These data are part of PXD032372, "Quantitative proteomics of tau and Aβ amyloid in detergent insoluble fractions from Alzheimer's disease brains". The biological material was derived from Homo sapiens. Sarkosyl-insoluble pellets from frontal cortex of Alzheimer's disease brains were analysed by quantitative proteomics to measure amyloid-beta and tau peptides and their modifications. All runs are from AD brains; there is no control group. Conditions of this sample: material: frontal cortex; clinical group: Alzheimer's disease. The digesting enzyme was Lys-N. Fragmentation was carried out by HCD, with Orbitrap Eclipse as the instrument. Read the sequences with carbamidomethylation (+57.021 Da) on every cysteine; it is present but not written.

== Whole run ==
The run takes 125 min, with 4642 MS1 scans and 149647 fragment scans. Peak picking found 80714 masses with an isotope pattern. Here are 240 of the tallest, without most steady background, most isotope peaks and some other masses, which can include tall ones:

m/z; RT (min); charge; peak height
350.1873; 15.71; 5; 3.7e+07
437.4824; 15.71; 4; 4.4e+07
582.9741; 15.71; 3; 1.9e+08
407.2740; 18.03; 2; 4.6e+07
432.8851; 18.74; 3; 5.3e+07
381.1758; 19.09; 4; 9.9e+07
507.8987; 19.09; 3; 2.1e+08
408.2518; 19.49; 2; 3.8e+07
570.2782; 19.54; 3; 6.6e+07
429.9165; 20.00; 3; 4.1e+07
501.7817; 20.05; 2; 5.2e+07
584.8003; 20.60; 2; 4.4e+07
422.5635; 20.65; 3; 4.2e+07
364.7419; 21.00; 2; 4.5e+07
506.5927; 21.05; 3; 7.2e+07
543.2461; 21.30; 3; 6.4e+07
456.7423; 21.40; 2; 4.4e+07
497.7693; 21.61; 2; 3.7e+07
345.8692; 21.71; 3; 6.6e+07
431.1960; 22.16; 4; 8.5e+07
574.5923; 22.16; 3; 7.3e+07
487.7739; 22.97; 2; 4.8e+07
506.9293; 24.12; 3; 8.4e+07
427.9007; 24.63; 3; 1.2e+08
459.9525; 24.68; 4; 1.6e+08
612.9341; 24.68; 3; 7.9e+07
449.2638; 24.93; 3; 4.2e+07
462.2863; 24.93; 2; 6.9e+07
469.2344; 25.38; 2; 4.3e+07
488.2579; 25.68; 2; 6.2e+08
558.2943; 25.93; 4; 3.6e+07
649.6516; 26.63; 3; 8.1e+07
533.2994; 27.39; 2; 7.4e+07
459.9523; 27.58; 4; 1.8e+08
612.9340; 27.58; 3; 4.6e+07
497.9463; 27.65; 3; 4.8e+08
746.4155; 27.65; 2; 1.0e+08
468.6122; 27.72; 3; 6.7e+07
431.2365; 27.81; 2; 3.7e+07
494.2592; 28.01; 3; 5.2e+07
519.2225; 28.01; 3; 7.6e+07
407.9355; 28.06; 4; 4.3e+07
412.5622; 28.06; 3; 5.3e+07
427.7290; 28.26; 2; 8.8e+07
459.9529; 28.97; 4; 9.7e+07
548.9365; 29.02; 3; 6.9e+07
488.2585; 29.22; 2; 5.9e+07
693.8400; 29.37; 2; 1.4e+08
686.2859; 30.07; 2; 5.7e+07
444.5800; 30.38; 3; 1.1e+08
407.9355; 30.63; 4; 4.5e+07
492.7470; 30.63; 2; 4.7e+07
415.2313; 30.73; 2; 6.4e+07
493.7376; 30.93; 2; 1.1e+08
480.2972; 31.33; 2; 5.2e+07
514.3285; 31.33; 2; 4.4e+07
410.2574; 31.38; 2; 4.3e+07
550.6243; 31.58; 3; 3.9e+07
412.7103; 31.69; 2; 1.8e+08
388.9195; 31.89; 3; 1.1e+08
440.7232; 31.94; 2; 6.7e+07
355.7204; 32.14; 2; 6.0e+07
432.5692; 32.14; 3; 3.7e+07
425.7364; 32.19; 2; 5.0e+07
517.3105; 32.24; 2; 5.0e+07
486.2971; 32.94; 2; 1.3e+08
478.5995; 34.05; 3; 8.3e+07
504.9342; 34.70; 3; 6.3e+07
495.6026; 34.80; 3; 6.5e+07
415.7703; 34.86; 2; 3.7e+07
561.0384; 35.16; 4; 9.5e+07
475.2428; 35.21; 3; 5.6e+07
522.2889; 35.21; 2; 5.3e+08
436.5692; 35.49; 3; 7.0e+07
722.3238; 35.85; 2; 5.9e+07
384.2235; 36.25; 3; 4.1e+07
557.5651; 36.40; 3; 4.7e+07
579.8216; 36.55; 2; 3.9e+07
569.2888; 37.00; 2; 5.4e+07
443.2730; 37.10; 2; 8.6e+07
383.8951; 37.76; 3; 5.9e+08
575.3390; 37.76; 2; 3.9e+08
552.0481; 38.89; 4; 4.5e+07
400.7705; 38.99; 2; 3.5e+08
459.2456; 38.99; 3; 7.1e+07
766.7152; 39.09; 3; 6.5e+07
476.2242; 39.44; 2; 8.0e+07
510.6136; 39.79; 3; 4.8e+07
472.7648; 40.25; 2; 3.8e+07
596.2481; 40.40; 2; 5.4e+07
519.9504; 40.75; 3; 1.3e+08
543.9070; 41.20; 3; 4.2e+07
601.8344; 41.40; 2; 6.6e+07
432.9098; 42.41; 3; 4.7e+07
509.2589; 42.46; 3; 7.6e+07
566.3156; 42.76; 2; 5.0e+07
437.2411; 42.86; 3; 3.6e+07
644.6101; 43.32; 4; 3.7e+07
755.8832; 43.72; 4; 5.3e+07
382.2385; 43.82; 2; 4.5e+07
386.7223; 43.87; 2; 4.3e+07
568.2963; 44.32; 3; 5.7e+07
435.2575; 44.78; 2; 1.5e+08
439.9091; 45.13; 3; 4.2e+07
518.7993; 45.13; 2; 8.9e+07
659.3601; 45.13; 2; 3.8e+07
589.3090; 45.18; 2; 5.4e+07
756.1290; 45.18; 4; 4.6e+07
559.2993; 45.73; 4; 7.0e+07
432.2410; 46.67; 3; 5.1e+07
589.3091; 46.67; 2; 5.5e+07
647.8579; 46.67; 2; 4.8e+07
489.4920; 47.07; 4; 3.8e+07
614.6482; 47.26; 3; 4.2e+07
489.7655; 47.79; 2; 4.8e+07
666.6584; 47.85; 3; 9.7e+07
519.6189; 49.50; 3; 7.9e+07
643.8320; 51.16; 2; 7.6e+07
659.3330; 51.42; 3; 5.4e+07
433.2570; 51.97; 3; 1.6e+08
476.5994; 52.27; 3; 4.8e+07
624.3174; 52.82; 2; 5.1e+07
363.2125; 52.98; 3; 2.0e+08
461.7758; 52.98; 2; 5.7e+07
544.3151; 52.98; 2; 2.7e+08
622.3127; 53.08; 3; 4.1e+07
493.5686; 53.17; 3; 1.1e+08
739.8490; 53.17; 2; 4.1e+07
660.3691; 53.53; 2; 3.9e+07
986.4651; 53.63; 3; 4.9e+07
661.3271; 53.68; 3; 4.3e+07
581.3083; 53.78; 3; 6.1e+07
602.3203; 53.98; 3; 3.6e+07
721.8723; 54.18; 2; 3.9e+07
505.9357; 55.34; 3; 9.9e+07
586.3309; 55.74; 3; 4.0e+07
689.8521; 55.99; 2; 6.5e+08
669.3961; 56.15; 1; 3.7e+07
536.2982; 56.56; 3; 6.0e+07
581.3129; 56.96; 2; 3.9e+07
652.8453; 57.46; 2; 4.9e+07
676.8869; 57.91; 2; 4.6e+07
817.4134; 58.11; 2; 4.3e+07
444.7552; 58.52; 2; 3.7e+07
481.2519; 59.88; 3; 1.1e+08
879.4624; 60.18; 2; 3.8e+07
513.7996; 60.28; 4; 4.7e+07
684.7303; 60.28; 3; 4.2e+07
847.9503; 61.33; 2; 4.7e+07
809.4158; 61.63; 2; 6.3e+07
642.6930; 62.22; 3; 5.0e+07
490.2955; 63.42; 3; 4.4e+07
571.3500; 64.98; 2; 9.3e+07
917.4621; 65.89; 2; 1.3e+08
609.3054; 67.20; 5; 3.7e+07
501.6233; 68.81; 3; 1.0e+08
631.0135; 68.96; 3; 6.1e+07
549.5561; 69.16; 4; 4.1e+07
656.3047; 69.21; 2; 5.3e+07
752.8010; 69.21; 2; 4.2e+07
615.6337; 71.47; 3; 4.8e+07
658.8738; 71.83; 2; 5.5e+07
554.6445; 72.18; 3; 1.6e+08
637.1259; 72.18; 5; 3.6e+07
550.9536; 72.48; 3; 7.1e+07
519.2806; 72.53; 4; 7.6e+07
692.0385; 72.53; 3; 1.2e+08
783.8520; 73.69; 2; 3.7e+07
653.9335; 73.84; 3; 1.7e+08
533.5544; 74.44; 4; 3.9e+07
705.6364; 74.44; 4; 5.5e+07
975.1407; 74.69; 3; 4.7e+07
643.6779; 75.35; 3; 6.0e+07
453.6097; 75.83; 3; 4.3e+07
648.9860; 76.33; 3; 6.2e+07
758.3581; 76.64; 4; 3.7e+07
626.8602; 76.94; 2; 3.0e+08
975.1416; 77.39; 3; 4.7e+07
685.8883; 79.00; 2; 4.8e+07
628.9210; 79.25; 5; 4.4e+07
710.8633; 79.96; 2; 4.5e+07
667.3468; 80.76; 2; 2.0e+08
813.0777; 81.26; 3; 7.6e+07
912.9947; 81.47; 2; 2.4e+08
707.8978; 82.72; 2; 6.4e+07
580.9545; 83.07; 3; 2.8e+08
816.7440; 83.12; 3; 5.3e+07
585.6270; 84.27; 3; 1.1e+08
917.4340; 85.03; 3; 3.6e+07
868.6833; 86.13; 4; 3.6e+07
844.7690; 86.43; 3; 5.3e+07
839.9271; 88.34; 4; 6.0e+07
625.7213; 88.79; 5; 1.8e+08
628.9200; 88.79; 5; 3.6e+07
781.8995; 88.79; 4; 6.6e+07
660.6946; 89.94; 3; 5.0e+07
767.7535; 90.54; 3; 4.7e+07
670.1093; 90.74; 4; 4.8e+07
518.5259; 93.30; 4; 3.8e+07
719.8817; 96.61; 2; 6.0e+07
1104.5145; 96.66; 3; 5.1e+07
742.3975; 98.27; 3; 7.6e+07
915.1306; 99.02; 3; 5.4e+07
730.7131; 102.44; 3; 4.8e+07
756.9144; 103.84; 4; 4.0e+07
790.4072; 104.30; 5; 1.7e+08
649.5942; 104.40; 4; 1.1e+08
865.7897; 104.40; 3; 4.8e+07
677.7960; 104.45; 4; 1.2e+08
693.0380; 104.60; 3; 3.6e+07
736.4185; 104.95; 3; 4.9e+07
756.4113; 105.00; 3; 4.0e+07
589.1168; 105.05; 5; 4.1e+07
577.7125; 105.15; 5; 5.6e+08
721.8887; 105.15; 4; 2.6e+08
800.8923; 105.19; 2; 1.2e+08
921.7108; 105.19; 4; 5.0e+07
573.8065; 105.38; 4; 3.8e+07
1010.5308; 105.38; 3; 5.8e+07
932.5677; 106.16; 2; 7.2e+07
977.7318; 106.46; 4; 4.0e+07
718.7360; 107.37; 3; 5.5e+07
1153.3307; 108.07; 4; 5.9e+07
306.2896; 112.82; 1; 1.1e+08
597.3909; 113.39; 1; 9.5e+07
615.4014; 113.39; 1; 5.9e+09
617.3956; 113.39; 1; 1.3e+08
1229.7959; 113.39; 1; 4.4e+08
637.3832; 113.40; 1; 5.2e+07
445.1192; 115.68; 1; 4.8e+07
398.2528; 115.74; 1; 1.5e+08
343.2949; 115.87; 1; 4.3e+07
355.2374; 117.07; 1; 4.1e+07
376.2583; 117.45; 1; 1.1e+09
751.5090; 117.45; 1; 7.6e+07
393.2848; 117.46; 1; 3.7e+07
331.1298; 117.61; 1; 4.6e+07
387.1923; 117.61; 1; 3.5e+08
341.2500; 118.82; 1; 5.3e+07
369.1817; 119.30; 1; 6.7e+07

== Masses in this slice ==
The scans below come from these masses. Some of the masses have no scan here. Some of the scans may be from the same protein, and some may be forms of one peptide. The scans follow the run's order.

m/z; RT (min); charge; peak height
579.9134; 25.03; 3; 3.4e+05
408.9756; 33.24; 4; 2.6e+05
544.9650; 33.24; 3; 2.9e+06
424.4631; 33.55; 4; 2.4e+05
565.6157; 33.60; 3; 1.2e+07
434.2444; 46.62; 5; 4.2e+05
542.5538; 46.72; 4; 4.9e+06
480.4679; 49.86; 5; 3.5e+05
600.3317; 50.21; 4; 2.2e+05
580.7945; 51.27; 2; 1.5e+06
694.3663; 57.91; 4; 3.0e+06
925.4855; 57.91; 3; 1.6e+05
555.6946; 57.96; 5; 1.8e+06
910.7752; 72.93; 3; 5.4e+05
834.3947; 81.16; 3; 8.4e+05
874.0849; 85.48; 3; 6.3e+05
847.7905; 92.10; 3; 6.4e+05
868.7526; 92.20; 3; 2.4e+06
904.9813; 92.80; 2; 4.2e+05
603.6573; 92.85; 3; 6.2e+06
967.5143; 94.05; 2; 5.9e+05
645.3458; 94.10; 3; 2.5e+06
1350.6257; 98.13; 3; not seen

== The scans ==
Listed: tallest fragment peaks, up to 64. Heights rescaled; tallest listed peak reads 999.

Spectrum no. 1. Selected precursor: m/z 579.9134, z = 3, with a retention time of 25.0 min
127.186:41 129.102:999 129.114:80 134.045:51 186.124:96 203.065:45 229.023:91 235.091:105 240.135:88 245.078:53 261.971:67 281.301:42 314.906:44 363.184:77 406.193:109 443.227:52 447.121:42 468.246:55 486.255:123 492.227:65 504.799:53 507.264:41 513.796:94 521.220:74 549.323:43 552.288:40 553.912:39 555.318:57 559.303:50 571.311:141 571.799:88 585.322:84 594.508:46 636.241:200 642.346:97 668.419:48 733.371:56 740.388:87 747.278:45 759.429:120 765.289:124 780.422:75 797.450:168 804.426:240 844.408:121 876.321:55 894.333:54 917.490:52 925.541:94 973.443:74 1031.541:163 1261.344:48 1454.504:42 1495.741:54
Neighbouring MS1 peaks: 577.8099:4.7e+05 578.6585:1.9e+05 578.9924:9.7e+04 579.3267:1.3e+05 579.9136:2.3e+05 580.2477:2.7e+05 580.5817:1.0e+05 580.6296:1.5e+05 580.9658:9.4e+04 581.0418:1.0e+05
Possible peptides:
- KIEDVGSDEEDDSGKD (prob. 0.99)
Fragment assignments: 636.241 is y6, 765.289 is y7, 486.255 is b4, 844.408 is b8, 406.193 is y4, 642.346 is b6, 585.322 is b5, 521.220 is y5, 973.443 is b9, 876.321 is y8-H2O, 468.246 is b4-H2O, 894.333 is y8, 134.045 is y1, 747.278 is y7-H2O

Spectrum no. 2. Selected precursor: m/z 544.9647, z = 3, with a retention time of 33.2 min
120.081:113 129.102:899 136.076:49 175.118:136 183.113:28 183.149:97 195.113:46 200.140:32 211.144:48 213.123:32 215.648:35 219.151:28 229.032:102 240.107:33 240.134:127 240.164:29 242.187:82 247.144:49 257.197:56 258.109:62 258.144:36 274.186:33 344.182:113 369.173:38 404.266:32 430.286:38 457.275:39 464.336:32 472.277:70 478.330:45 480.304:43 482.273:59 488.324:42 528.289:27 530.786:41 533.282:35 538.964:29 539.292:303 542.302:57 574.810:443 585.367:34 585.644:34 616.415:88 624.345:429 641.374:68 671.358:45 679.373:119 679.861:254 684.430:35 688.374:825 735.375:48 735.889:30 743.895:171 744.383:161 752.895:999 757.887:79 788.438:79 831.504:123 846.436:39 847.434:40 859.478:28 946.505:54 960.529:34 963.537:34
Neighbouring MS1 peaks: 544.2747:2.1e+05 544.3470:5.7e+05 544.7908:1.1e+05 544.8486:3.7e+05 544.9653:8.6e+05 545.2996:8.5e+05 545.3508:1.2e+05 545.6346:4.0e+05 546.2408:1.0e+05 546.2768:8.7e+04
Possible peptides:
- KEQVANSAFVERVR (prob. 0.99)
Fragment assignments: 752.895 is y13^2+, 688.374 is y12^2+, 574.810 is y10^2+, 624.345 is y11^2+, 539.292 is y9^2+, 679.861 is y12-NH3^2+, 743.895 is y13-H2O^2+, 744.383 is y13-NH3^2+, 175.118 is y1, 240.134 is b2-H2O, 679.373 is y12-H2O^2+, 120.081 is immonium F, 788.438 is y6-NH3, 641.374 is y5-NH3, 258.109 is int(EQ), 482.273 is y8^2+, 542.302 is y4-NH3, 946.505 is y8-NH3, 247.144 is int(FV), 369.173 is b3-NH3, 430.286 is y3, 258.144 is b2, 215.648 is y3^2+, 963.537 is y8, 274.186 is y2, 538.964 is p-H2O^3+, 859.478 is y7-NH3
Likely interfering peptide: KKFVIKPID/2 at m/z 544.35, with 257.197 is b2, 344.182 is y3, 404.266 is b3, 472.277 is y4, 616.415 is b5, 684.430 is y6

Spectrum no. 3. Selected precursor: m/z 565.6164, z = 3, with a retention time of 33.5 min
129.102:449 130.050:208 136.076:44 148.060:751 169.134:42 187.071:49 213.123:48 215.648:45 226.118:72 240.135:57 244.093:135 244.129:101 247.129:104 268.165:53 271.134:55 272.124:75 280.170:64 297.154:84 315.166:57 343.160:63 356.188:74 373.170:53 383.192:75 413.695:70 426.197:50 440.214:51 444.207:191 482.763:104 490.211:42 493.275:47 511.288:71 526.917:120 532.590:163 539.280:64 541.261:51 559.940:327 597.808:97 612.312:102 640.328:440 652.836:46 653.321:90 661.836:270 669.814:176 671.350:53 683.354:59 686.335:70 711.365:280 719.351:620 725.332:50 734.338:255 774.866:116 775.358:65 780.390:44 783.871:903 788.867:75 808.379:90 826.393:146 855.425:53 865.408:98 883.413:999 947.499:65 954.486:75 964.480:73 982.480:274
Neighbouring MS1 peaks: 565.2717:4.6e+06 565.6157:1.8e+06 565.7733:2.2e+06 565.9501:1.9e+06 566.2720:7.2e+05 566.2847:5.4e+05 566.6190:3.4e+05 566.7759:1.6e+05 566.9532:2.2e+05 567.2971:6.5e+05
Possible peptides:
- KEDQTEYLEERRV (prob. 0.99)
Fragment assignments: 783.871 is y12^2+, 719.351 is y11^2+, 559.940 is p-NH3^3+, 661.836 is y10^2+, 774.866 is y12-H2O^2+, 482.763 is y7^2+, 597.808 is y9^2+, 653.321 is y10-NH3^2+, 775.358 is y12-NH3^2+, 947.499 is y7-NH3, 280.170 is y4^2+, 240.135 is b2-H2O, 373.170 is b3, 671.350 is y5-NH3, 652.836 is y10-H2O^2+, 215.648 is y3^2+, 136.076 is immonium Y
Likely interfering peptide: KDEAPVADGVE/2 at m/z 565.27, with 148.060 is y1, 244.129 is b2, 247.129 is y2, 444.207 is b4, 490.211 is y5, 541.261 is b5, 640.328 is b6, 686.335 is y7, 711.365 is b7, 826.393 is b8, 883.413 is b9, 982.480 is b10

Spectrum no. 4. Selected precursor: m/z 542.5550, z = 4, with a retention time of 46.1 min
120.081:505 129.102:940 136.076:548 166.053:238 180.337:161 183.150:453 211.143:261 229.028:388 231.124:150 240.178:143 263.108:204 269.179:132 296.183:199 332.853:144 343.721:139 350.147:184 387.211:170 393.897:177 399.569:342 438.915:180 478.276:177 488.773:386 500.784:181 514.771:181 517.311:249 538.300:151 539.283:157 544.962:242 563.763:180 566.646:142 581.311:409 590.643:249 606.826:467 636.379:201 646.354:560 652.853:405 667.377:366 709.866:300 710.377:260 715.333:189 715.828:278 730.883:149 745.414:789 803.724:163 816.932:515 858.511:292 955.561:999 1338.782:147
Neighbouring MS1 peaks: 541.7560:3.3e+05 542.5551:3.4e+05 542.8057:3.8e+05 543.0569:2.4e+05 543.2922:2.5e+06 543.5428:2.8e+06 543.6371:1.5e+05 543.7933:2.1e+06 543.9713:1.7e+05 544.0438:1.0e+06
Possible peptides:
- KKHLEINPDHPIVETLRQ (prob. 0.99)
Fragment assignments: 955.561 is y8, 129.102 is b2^2+, 745.414 is y6, 646.354 is y5, 816.932 is b14-H2O^2+, 606.826 is b10^2+, 183.150 is int(PI-CO), 652.853 is y11^2+, 709.866 is y12^2+, 858.511 is y7, 211.143 is int(PI), 517.311 is y4, 636.379 is b5, 350.147 is int(PDH), 478.276 is y8^2+, 538.300 is b9^2+

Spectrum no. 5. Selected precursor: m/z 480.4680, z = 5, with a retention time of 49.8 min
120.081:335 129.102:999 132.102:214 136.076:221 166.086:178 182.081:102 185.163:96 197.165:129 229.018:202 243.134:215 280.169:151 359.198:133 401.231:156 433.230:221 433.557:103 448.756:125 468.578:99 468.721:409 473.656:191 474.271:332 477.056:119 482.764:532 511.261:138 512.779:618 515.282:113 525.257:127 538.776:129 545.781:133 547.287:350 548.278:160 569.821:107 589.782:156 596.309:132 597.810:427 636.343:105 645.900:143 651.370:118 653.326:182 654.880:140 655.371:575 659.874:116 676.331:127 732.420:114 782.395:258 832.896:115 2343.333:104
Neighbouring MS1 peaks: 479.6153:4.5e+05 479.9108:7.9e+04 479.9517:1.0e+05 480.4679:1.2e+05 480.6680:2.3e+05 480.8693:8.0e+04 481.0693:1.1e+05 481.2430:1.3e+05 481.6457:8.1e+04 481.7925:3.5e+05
Relative to scan 3, this peptide measures about 703.48 Da heavier. Shared peaks include that scan's y4^2+, y7^2+ and y9^2+.
Possible peptides:
- KVILHLKEDQTEYLEERRV (prob. 0.90)
Fragment assignments: 482.764 is y7^2+, 597.810 is y9^2+, 547.287 is y8^2+, 136.076 is immonium Y, 653.326 is y10-NH3^2+, 401.231 is y6^2+, 280.169 is y4^2+, 538.776 is y8-NH3^2+, 477.056 is p-NH3^5+

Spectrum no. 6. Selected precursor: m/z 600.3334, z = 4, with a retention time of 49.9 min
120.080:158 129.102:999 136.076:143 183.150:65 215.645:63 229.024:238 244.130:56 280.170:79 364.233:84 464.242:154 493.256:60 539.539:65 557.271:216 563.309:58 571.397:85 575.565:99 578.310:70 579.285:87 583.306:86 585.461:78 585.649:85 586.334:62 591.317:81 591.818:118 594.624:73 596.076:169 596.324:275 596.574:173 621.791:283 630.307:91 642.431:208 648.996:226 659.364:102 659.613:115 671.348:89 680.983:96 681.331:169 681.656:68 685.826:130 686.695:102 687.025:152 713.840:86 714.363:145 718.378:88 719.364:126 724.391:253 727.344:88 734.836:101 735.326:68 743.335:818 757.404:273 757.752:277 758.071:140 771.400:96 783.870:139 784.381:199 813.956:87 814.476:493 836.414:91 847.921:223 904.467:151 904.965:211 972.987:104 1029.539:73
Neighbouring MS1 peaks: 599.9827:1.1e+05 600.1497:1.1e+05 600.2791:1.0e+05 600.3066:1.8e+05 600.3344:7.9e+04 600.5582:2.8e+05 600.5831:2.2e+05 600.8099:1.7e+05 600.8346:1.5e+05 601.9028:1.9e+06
Compared with scan 3, the neutral mass is about 703.48 Da heavier. Recurring here: that scan's y3^2+, y4^2+, y11^2+ and y12^2+.
Possible peptides:
- KVILHLKEDQTEYLEERRV (prob. 0.99)
Fragment assignments: 596.324 is p-NH3^4+ 13C, 757.404 is y18^3+, 724.391 is y17^3+, 648.996 is y15^3+, 847.921 is y13^2+, 904.965 is y14^2+ 13C, 596.574 is p-NH3^4+ 13C2, 596.076 is p-NH3^4+, 687.025 is y16^3+ 13C, 904.467 is y14^2+, 136.076 is immonium Y, 783.870 is y12^2+, 719.364 is y11^2+, 972.987 is y15^2+, 686.695 is y16^3+, 671.348 is y5-NH3, 364.233 is int(ILH), 280.170 is y4^2+, 1029.539 is y16^2+, 215.645 is y3^2+

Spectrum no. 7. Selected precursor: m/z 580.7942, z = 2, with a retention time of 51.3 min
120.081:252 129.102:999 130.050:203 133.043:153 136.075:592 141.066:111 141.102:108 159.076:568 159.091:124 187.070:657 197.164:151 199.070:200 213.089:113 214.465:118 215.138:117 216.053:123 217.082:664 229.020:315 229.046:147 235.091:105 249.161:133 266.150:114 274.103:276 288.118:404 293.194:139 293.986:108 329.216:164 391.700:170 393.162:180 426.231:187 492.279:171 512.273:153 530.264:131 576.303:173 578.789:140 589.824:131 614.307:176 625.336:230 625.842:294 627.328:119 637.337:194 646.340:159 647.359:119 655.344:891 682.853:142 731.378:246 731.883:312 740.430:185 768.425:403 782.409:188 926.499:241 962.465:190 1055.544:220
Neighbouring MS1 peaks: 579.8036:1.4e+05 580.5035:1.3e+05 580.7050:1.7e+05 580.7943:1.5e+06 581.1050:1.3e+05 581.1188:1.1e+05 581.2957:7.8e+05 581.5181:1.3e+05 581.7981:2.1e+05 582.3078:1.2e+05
Possible peptides:
- KSIYYITGES (prob. 0.99)
Fragment assignments: 655.344 is b5, 217.082 is y2-H2O, 136.075 is immonium Y, 288.118 is int(TGE), 768.425 is b6, 274.103 is y3-H2O, 926.499 is b8, 1055.544 is b9, 637.337 is b5-H2O, 426.231 is b7-H2O^2+, 740.430 is a6, 393.162 is y4, 492.279 is b4, 329.216 is b3, 235.091 is y2

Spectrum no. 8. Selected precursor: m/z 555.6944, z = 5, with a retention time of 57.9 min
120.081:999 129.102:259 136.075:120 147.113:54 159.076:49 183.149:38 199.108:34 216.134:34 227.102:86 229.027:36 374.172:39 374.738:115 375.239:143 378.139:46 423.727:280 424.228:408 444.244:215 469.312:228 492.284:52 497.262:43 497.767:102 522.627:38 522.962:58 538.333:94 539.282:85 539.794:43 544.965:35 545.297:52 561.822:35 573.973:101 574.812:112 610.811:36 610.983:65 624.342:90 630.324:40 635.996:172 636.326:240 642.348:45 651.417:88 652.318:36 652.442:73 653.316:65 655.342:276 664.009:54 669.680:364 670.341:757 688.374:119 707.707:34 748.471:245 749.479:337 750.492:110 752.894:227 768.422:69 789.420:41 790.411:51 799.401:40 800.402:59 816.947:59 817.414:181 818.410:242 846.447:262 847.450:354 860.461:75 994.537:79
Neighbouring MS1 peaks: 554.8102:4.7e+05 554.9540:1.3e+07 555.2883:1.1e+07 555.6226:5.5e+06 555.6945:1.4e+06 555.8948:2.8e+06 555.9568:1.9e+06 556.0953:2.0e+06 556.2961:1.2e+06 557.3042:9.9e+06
Relative to scan 2, the neutral mass is about 1141.56 Da heavier. The peaks in common include scan 2's y10^2+, y11^2+, y12^2+ and y13^2+.
Possible peptides:
- KSIYYITGESKEQVANSAFVERVR (prob. 0.90)
Fragment assignments: 120.081 is immonium F, 424.228 is b11^3+, 669.680 is y18^3+, 655.342 is b5, 636.326 is y17^3+ 13C, 752.894 is y13^2+, 635.996 is y17^3+, 136.075 is immonium Y, 688.374 is y12^2+, 574.812 is y10^2+, 573.973 is y15^3+, 624.342 is y11^2+, 860.461 is y15^2+, 768.422 is b6, 816.947 is y14^2+, 492.284 is b4, 545.297 is y14^3+ 13C, 544.965 is y14^3+, 199.108 is b2-NH3, 216.134 is b2

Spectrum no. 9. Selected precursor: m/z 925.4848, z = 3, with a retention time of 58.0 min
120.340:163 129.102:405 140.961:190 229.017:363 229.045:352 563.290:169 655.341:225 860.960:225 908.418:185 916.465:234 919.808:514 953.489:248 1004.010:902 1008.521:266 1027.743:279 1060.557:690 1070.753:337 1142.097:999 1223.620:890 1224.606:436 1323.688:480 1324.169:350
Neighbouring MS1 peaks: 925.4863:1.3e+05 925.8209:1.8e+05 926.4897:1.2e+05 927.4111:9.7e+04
Possible peptides:
- KSIYYITGESKEQVANSAFVERVR (prob. 0.90)
Fragment assignments: 1142.097 is y20^2+, 1004.010 is y18^2+, 1223.620 is y21^2+, 1060.557 is y19^2+, 919.808 is p-NH3^3+, 1323.688 is y23^2+, 953.489 is y17^2+, 916.465 is y16-NH3^2+, 655.341 is b5

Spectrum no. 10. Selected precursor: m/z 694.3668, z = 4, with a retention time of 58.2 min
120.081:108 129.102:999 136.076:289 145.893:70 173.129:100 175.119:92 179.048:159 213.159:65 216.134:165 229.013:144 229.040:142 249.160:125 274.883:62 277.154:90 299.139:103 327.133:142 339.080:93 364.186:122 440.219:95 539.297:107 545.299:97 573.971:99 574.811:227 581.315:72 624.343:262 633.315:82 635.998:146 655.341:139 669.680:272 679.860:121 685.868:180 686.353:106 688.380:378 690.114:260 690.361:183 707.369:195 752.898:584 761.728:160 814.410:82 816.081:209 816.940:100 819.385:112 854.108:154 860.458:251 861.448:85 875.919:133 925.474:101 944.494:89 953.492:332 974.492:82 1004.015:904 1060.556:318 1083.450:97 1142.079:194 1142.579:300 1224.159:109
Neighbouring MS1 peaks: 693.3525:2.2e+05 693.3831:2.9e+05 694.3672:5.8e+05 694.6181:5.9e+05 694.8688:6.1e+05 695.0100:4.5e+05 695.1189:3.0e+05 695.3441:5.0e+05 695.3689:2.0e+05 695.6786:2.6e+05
Same neutral mass as scan 8, in a different charge state and at about the same time. The peaks in common include that scan's y11^2+, y12^2+, y13^2+, y14^2+, y15^2+, y15^3+, y17^3+ and y18^3+.
Possible peptides:
- KSIYYITGESKEQVANSAFVERVR (prob. 0.99)
Fragment assignments: 1004.015 is y18^2+, 752.898 is y13^2+, 688.380 is y12^2+, 953.492 is y17^2+, 1060.556 is y19^2+, 1142.579 is b10, 136.076 is immonium Y, 669.680 is y18^3+, 624.343 is y11^2+, 690.114 is p-NH3^4+, 860.458 is y15^2+, 574.811 is y10^2+, 816.081 is y21^3+, 707.369 is y19^3+, 1142.079 is y20^2+, 690.361 is p-NH3^4+ 13C, 216.134 is b2, 761.728 is y20^3+, 635.998 is y17^3+, 327.133 is int(YY), 655.341 is b5, 249.160 is int(IY-CO), 364.186 is int(SIY), 679.860 is y12-NH3^2+, 120.081 is immonium F, 539.297 is y9^2+, 299.139 is int(YY-CO), 816.940 is y14^2+, 573.971 is y15^3+, 440.219 is int(IYY), 175.119 is y1, 277.154 is int(IY), 944.494 is y17-H2O^2+

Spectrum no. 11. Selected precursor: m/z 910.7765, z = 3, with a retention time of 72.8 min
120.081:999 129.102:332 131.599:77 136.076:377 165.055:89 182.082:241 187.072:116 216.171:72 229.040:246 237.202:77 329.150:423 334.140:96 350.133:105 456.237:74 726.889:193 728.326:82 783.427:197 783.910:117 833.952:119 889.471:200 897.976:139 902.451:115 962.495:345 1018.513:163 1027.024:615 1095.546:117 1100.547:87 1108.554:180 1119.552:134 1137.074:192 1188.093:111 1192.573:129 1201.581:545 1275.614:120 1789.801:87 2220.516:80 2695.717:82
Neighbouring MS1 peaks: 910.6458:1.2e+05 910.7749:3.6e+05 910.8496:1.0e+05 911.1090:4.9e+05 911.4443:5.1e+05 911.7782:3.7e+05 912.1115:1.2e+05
Possible peptides:
- KTKPIWTRNPDDITQEEYGEFY (prob. 0.90)
Fragment assignments: 120.081 is immonium F, 1027.024 is b17^2+, 1201.581 is b20^2+, 329.150 is y2, 136.076 is immonium Y, 962.495 is b16^2+, 182.082 is y1, 889.471 is b15-NH3^2+, 783.427 is b13^2+, 726.889 is b12^2+, 1137.074 is b19^2+, 1108.554 is b18^2+, 1018.513 is b17-NH3^2+, 897.976 is b15^2+, 1192.573 is b20-H2O^2+, 833.952 is b14^2+, 187.072 is int(GE), 350.133 is int(EYG), 334.140 is int(GEF)

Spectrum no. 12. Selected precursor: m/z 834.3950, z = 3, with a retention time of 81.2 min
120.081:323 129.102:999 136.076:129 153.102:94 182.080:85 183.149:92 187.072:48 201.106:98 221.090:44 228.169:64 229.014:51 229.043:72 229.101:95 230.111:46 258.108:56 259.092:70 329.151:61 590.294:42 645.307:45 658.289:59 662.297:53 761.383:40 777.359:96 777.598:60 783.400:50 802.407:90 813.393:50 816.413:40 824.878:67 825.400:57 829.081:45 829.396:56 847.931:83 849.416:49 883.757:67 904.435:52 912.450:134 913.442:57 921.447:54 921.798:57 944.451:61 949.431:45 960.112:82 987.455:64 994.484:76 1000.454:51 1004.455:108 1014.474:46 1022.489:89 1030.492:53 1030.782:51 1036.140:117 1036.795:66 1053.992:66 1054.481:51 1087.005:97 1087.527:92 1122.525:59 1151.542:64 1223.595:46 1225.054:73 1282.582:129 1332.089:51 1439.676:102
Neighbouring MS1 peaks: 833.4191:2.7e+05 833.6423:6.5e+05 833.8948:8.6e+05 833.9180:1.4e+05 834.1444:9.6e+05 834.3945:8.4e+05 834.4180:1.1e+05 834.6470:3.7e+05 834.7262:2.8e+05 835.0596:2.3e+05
Against scan 11, this peptide measures about 229.14 Da lighter. Recurring here: scan 11's y1 and y2. Moved by the same mass, divided by the ion's charge: that scan's b15^2+ to 783.400 (b13^2+ here), b16^2+ to 847.931 (b14^2+ here), b17^2+ to 912.450 (b15^2+ here), b19^2+ to 1022.489 (b17^2+ here), b20^2+ to 1087.005 (b18^2+ here).
Possible peptides:
- KPIWTRNPDDITQEEYGEFY (prob. 0.90)
Fragment assignments: 120.081 is immonium F, 912.450 is b15^2+, 136.076 is immonium Y, 1087.005 is b18^2+, 1022.489 is b17^2+, 182.080 is y1, 847.931 is b14^2+, 1151.542 is b19-H2O^2+, 329.151 is y2, 783.400 is b13^2+, 1223.595 is b10

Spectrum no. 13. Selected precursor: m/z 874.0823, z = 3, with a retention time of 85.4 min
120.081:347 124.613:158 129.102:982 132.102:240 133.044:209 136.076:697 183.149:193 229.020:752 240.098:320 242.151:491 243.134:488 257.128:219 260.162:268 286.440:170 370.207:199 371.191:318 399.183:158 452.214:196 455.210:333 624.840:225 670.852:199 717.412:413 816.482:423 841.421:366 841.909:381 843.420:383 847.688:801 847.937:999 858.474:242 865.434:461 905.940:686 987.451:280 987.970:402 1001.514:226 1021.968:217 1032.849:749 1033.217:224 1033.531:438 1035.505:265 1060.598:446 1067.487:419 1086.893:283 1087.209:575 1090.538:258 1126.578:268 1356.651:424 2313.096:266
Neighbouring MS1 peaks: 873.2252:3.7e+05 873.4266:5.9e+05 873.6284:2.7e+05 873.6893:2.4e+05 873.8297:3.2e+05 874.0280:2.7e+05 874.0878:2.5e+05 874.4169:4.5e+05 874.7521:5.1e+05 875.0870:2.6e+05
Possible peptides:
- KRGFEVVYM(ox)TEPIDEYCVQQL (prob. 0.99)
Fragment assignments: 136.076 is immonium Y, 905.940 is b15^2+, 242.151 is y2-H2O, 243.134 is y2-NH3, 1356.651 is b11, 816.482 is b7, 1067.487 is b17^2+, 717.412 is b6, 841.421 is b14^2+, 120.081 is immonium F, 371.191 is y3-NH3, 987.451 is b16^2+, 1126.578 is b9, 260.162 is y2, 132.102 is y1, 133.044 is immonium C(cam), 370.207 is y3-H2O

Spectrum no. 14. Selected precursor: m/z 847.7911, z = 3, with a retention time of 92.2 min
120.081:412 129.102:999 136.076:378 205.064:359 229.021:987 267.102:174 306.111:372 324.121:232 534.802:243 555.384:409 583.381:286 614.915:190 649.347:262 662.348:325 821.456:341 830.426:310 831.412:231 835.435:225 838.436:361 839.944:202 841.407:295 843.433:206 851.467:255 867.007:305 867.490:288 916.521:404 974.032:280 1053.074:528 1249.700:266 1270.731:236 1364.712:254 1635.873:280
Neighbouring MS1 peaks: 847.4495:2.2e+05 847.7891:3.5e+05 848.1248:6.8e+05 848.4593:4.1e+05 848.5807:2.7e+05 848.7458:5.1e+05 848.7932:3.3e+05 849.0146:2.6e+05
Possible peptides:
- KIDIIPNPQERTLTLVDTGIGM(ox)T (prob. 0.90)
Fragment assignments: 1053.074 is b19^2+, 555.384 is a5, 916.521 is b16^2+, 306.111 is y3-H2O, 867.007 is b15^2+, 583.381 is b5, 974.032 is b17^2+, 324.121 is y3, 267.102 is y2

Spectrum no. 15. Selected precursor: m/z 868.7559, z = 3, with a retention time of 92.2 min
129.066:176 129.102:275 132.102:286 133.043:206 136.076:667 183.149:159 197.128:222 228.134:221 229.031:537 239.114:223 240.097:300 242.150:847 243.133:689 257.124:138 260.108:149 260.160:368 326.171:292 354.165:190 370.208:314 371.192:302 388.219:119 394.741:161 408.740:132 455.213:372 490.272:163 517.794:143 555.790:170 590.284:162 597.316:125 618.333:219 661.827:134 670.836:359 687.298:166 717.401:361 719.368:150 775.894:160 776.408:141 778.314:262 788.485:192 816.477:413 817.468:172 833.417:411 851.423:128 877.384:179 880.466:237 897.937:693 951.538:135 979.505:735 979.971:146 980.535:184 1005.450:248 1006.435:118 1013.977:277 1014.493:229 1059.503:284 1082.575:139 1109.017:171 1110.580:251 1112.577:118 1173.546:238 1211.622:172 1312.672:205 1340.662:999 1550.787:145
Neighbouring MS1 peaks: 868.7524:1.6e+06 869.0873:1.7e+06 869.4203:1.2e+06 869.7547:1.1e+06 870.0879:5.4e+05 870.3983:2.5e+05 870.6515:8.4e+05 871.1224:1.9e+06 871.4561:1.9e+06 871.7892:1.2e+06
Relative to scan 13, the neutral mass is about 15.98 Da lighter. The peaks in common include scan 13's b6, b7, y1 and y2. Moved by the same mass, divided by the ion's charge: scan 13's b9 to 1110.580, b11 to 1340.662, b14^2+ to 833.417, b15^2+ to 897.937.
Possible peptides:
- KRGFEVVYMTEPIDEYCVQQL (prob. 0.99)
Fragment assignments: 1340.662 is b11, 242.150 is y2-H2O, 897.937 is b15^2+, 243.133 is y2-NH3, 136.076 is immonium Y, 816.477 is b7, 833.417 is b14^2+, 455.213 is int(EPID), 260.160 is y2, 717.401 is b6, 670.836 is b11^2+, 370.208 is y3-H2O, 371.192 is y3-NH3, 326.171 is int(PID), 132.102 is y1, 1110.580 is b9, 228.134 is int(VQ), 618.333 is b5, 133.043 is immonium C(cam), 1312.672 is a11, 1211.622 is b10, 1109.017 is b18^2+, 555.790 is b9^2+, 490.272 is b8^2+, 775.894 is b13^2+, 719.368 is b12^2+, 260.108 is int(CV), 1550.787 is b13, 1082.575 is a9, 257.124 is int(QQ), 661.827 is b11-H2O^2+, 408.740 is b7^2+, 597.316 is b10-H2O^2+, 388.219 is y3

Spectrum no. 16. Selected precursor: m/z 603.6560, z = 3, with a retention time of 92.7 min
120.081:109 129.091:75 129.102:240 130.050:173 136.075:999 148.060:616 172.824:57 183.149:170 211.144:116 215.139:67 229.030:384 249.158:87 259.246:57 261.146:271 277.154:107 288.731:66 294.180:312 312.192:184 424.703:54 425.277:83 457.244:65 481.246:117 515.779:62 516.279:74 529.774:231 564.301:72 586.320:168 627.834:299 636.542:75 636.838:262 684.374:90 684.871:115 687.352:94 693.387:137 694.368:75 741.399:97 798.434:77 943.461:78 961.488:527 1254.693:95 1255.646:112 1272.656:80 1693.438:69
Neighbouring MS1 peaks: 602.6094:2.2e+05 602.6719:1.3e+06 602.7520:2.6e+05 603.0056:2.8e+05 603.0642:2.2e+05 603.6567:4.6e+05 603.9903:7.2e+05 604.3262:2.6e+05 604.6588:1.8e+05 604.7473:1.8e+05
Possible peptides:
- KHSQFIGYPITLYLE (prob. 0.50)
- KHSQFLGYPITLYLE (prob. 0.50)
Fragment assignments for the leading candidate: 136.075 is immonium Y, 148.060 is y1, 961.488 is b8, 294.180 is int(PIT-H2O), 627.834 is b11-H2O^2+, 261.146 is y2, 636.838 is b11^2+, 529.774 is b9^2+, 312.192 is int(PIT), 130.050 is y1-H2O, 183.149 is int(PI-CO), 586.320 is b10^2+, 693.387 is b12^2+, 481.246 is b4, 211.144 is int(PI), 684.871 is b12-NH3^2+, 1255.646 is b11-NH3, 120.081 is immonium F, 277.154 is int(LY), 741.399 is b6, 684.374 is b12-H2O^2+, 249.158 is int(LY-CO), 425.277 is int(PITL), 1272.656 is b11, 943.461 is b8-H2O, 798.434 is b7, 215.139 is int(IT)

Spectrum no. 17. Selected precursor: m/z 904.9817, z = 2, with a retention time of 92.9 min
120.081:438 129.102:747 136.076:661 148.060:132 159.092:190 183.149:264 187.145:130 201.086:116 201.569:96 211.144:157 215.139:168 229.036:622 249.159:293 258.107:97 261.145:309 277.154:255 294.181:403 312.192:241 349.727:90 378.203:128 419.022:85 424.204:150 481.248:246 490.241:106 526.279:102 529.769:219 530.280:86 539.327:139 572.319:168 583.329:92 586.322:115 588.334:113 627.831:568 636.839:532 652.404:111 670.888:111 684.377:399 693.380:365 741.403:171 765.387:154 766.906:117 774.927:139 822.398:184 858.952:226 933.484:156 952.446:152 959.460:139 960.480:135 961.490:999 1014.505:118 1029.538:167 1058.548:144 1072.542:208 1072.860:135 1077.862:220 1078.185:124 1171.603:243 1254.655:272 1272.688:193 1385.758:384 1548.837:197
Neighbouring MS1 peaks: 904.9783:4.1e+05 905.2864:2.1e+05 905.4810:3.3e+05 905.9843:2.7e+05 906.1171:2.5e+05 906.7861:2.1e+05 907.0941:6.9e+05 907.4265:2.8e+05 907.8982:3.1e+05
Possible peptides:
- KHSQFIGYPITLYLE (prob. 0.50)
- KHSQFLGYPITLYLE (prob. 0.50)
Fragment assignments for the leading candidate: 961.490 is b8, 136.076 is immonium Y, 627.831 is b11-H2O^2+, 636.839 is b11^2+, 120.081 is immonium F, 294.181 is int(PIT-H2O), 684.377 is b12-H2O^2+, 1385.758 is b12, 693.380 is b12^2+, 261.145 is y2, 249.159 is int(LY-CO), 1254.655 is b11-H2O, 183.149 is int(PI-CO), 277.154 is int(LY), 481.248 is b4, 1171.603 is b10, 312.192 is int(PIT), 529.769 is b9^2+, 1548.837 is b13, 1272.688 is b11, 741.403 is b6, 215.139 is int(IT), 211.144 is int(PI), 424.204 is y3, 1058.548 is b9, 774.927 is b13^2+, 148.060 is y1, 187.145 is int(IT-CO), 378.203 is int(TLY), 586.322 is b10^2+

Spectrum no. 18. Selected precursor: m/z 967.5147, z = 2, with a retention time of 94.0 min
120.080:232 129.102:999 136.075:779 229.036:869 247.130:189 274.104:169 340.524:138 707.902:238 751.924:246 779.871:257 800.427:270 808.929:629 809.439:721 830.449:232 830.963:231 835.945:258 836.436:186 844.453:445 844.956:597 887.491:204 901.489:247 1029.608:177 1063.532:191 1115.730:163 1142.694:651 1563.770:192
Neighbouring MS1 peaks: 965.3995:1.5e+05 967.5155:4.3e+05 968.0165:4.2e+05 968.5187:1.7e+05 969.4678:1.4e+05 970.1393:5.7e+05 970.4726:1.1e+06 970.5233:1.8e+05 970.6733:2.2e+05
Possible peptides:
- KEIFLRELISNASDALD (prob. 0.90)
Fragment assignments: 1142.694 is b9, 808.929 is b14^2+, 844.956 is b15^2+ 13C, 844.453 is b15^2+, 800.427 is b14-NH3^2+, 835.945 is b15-NH3^2+, 707.902 is b12^2+, 120.080 is immonium F, 830.449 is y15-NH3^2+, 1563.770 is y14, 247.130 is y2, 1029.608 is b8, 274.104 is int(ASD)

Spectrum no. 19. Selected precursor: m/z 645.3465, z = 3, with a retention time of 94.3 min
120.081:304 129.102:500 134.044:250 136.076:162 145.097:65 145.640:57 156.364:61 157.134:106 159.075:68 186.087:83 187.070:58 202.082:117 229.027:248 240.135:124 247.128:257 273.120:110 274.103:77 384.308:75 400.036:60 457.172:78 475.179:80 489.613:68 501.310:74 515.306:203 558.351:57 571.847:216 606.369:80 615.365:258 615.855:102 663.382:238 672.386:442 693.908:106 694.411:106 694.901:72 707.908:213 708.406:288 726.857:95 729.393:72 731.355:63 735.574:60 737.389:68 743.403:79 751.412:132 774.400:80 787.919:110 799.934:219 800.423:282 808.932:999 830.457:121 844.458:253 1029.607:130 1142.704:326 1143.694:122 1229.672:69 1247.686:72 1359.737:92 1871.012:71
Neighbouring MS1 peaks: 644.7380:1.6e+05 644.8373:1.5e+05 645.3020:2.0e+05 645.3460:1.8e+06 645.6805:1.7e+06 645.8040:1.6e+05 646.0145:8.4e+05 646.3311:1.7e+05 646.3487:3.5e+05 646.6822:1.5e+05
Same neutral mass as scan 18, in a different charge state and at about the same time. The peaks in common include scan 18's b8, b9, b12^2+, b14^2+, b15^2+ and y2.
Possible peptides:
- KEIFLRELISNASDALD (prob. 0.99)
Fragment assignments: 808.932 is b14^2+, 672.386 is b11^2+, 1142.704 is b9, 120.081 is immonium F, 708.406 is b12^2+ 13C, 800.423 is b14-NH3^2+, 615.365 is b10^2+, 247.128 is y2, 844.458 is b15^2+, 134.044 is y1, 663.382 is b11-H2O^2+, 799.934 is b14-H2O^2+, 571.847 is b9^2+, 707.908 is b12^2+, 515.306 is b8^2+, 751.412 is b13^2+, 1029.607 is b8, 240.135 is b2-H2O, 202.082 is int(SN), 273.120 is int(SNA), 186.087 is int(NA), 606.369 is b10-H2O^2+, 274.103 is int(ASD), 159.075 is int(AS), 187.070 is int(DA)

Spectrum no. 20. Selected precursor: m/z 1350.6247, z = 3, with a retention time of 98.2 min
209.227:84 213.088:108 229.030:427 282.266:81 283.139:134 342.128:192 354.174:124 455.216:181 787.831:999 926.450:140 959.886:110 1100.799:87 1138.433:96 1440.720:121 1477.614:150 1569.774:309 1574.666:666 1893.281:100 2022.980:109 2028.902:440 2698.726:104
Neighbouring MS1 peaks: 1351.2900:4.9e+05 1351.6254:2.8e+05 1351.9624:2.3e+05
Possible peptides:
- KLGLGIDEDEVAAEEPNAAVPDEIPPLEGDEDASRMEE (prob. 0.60)
Fragment assignments: 787.831 is y14^2+, 1574.666 is y14, 2028.902 is y18, 1569.774 is b15, 342.128 is int(PDE), 455.216 is int(PDEI), 1477.614 is y13, 926.450 is b18^2+, 283.139 is int(PNA), 1440.720 is b14, 213.088 is int(PD), 1138.433 is y10

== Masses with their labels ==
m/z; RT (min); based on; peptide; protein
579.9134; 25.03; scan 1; KIEDVGSDEEDDSGKD; HSP90AB1 (or a close relative)
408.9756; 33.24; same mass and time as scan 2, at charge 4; KEQVANSAFVERVR; HSP90AB1 (or a close relative)
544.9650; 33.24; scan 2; KEQVANSAFVERVR; HSP90AB1 (or a close relative)
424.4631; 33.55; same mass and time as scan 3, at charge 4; KEDQTEYLEERRV; HSP90AB1 (or a close relative)
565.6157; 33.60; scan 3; KEDQTEYLEERRV; HSP90AB1 (or a close relative)
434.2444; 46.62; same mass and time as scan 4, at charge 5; KKHLEINPDHPIVETLRQ; HSP90AB1
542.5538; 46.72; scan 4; KKHLEINPDHPIVETLRQ; HSP90AB1
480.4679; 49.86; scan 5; KVILHLKEDQTEYLEERRV; HSP90AB1 (or a close relative)
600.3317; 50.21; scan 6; KVILHLKEDQTEYLEERRV; HSP90AB1 (or a close relative)
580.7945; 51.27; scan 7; KSIYYITGES; HSP90AB1 (or a close relative)
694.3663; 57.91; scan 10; KSIYYITGESKEQVANSAFVERVR; HSP90AB1
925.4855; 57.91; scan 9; KSIYYITGESKEQVANSAFVERVR; HSP90AB1
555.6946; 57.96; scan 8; KSIYYITGESKEQVANSAFVERVR; HSP90AB1
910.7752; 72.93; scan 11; KTKPIWTRNPDDITQEEYGEFY; HSP90AB1
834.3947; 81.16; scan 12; KPIWTRNPDDITQEEYGEFY; HSP90AB1
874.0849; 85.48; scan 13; KRGFEVVYM(ox)TEPIDEYCVQQL; HSP90AB1
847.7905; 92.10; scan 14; KIDIIPNPQERTLTLVDTGIGM(ox)T; HSP90AB1
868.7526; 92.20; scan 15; KRGFEVVYMTEPIDEYCVQQL; HSP90AB1
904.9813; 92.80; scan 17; KHSQFIGYPITLYLE (I or L uncertain); HSP90AB1 (or a close relative)
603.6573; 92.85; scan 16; KHSQFIGYPITLYLE (I or L uncertain); HSP90AB1 (or a close relative)
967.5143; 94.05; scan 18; KEIFLRELISNASDALD; HSP90AB1 (or a close relative)
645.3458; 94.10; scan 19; KEIFLRELISNASDALD; HSP90AB1 (or a close relative)
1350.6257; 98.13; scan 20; KLGLGIDEDEVAAEEPNAAVPDEIPPLEGDEDASRMEE (uncertain); HSP90AB1, if the peptide is right

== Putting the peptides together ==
- Scans 1, 2, 3, 4, 5, 6, 7, 8, 9, 10, 11, 12, 13, 14, 15, 16, 17, 18 and 19: 13 peptides of Heat shock protein HSP 90-beta (HSP90AB1, P08238). These scans cover residues 36-52, 72-94, 180-198, 204-218, 249-264, 284-305, 481-525 and 623-640 of its 724 residues. 7 of the peptides could also come from a close relative. Scan 20 may belong here too.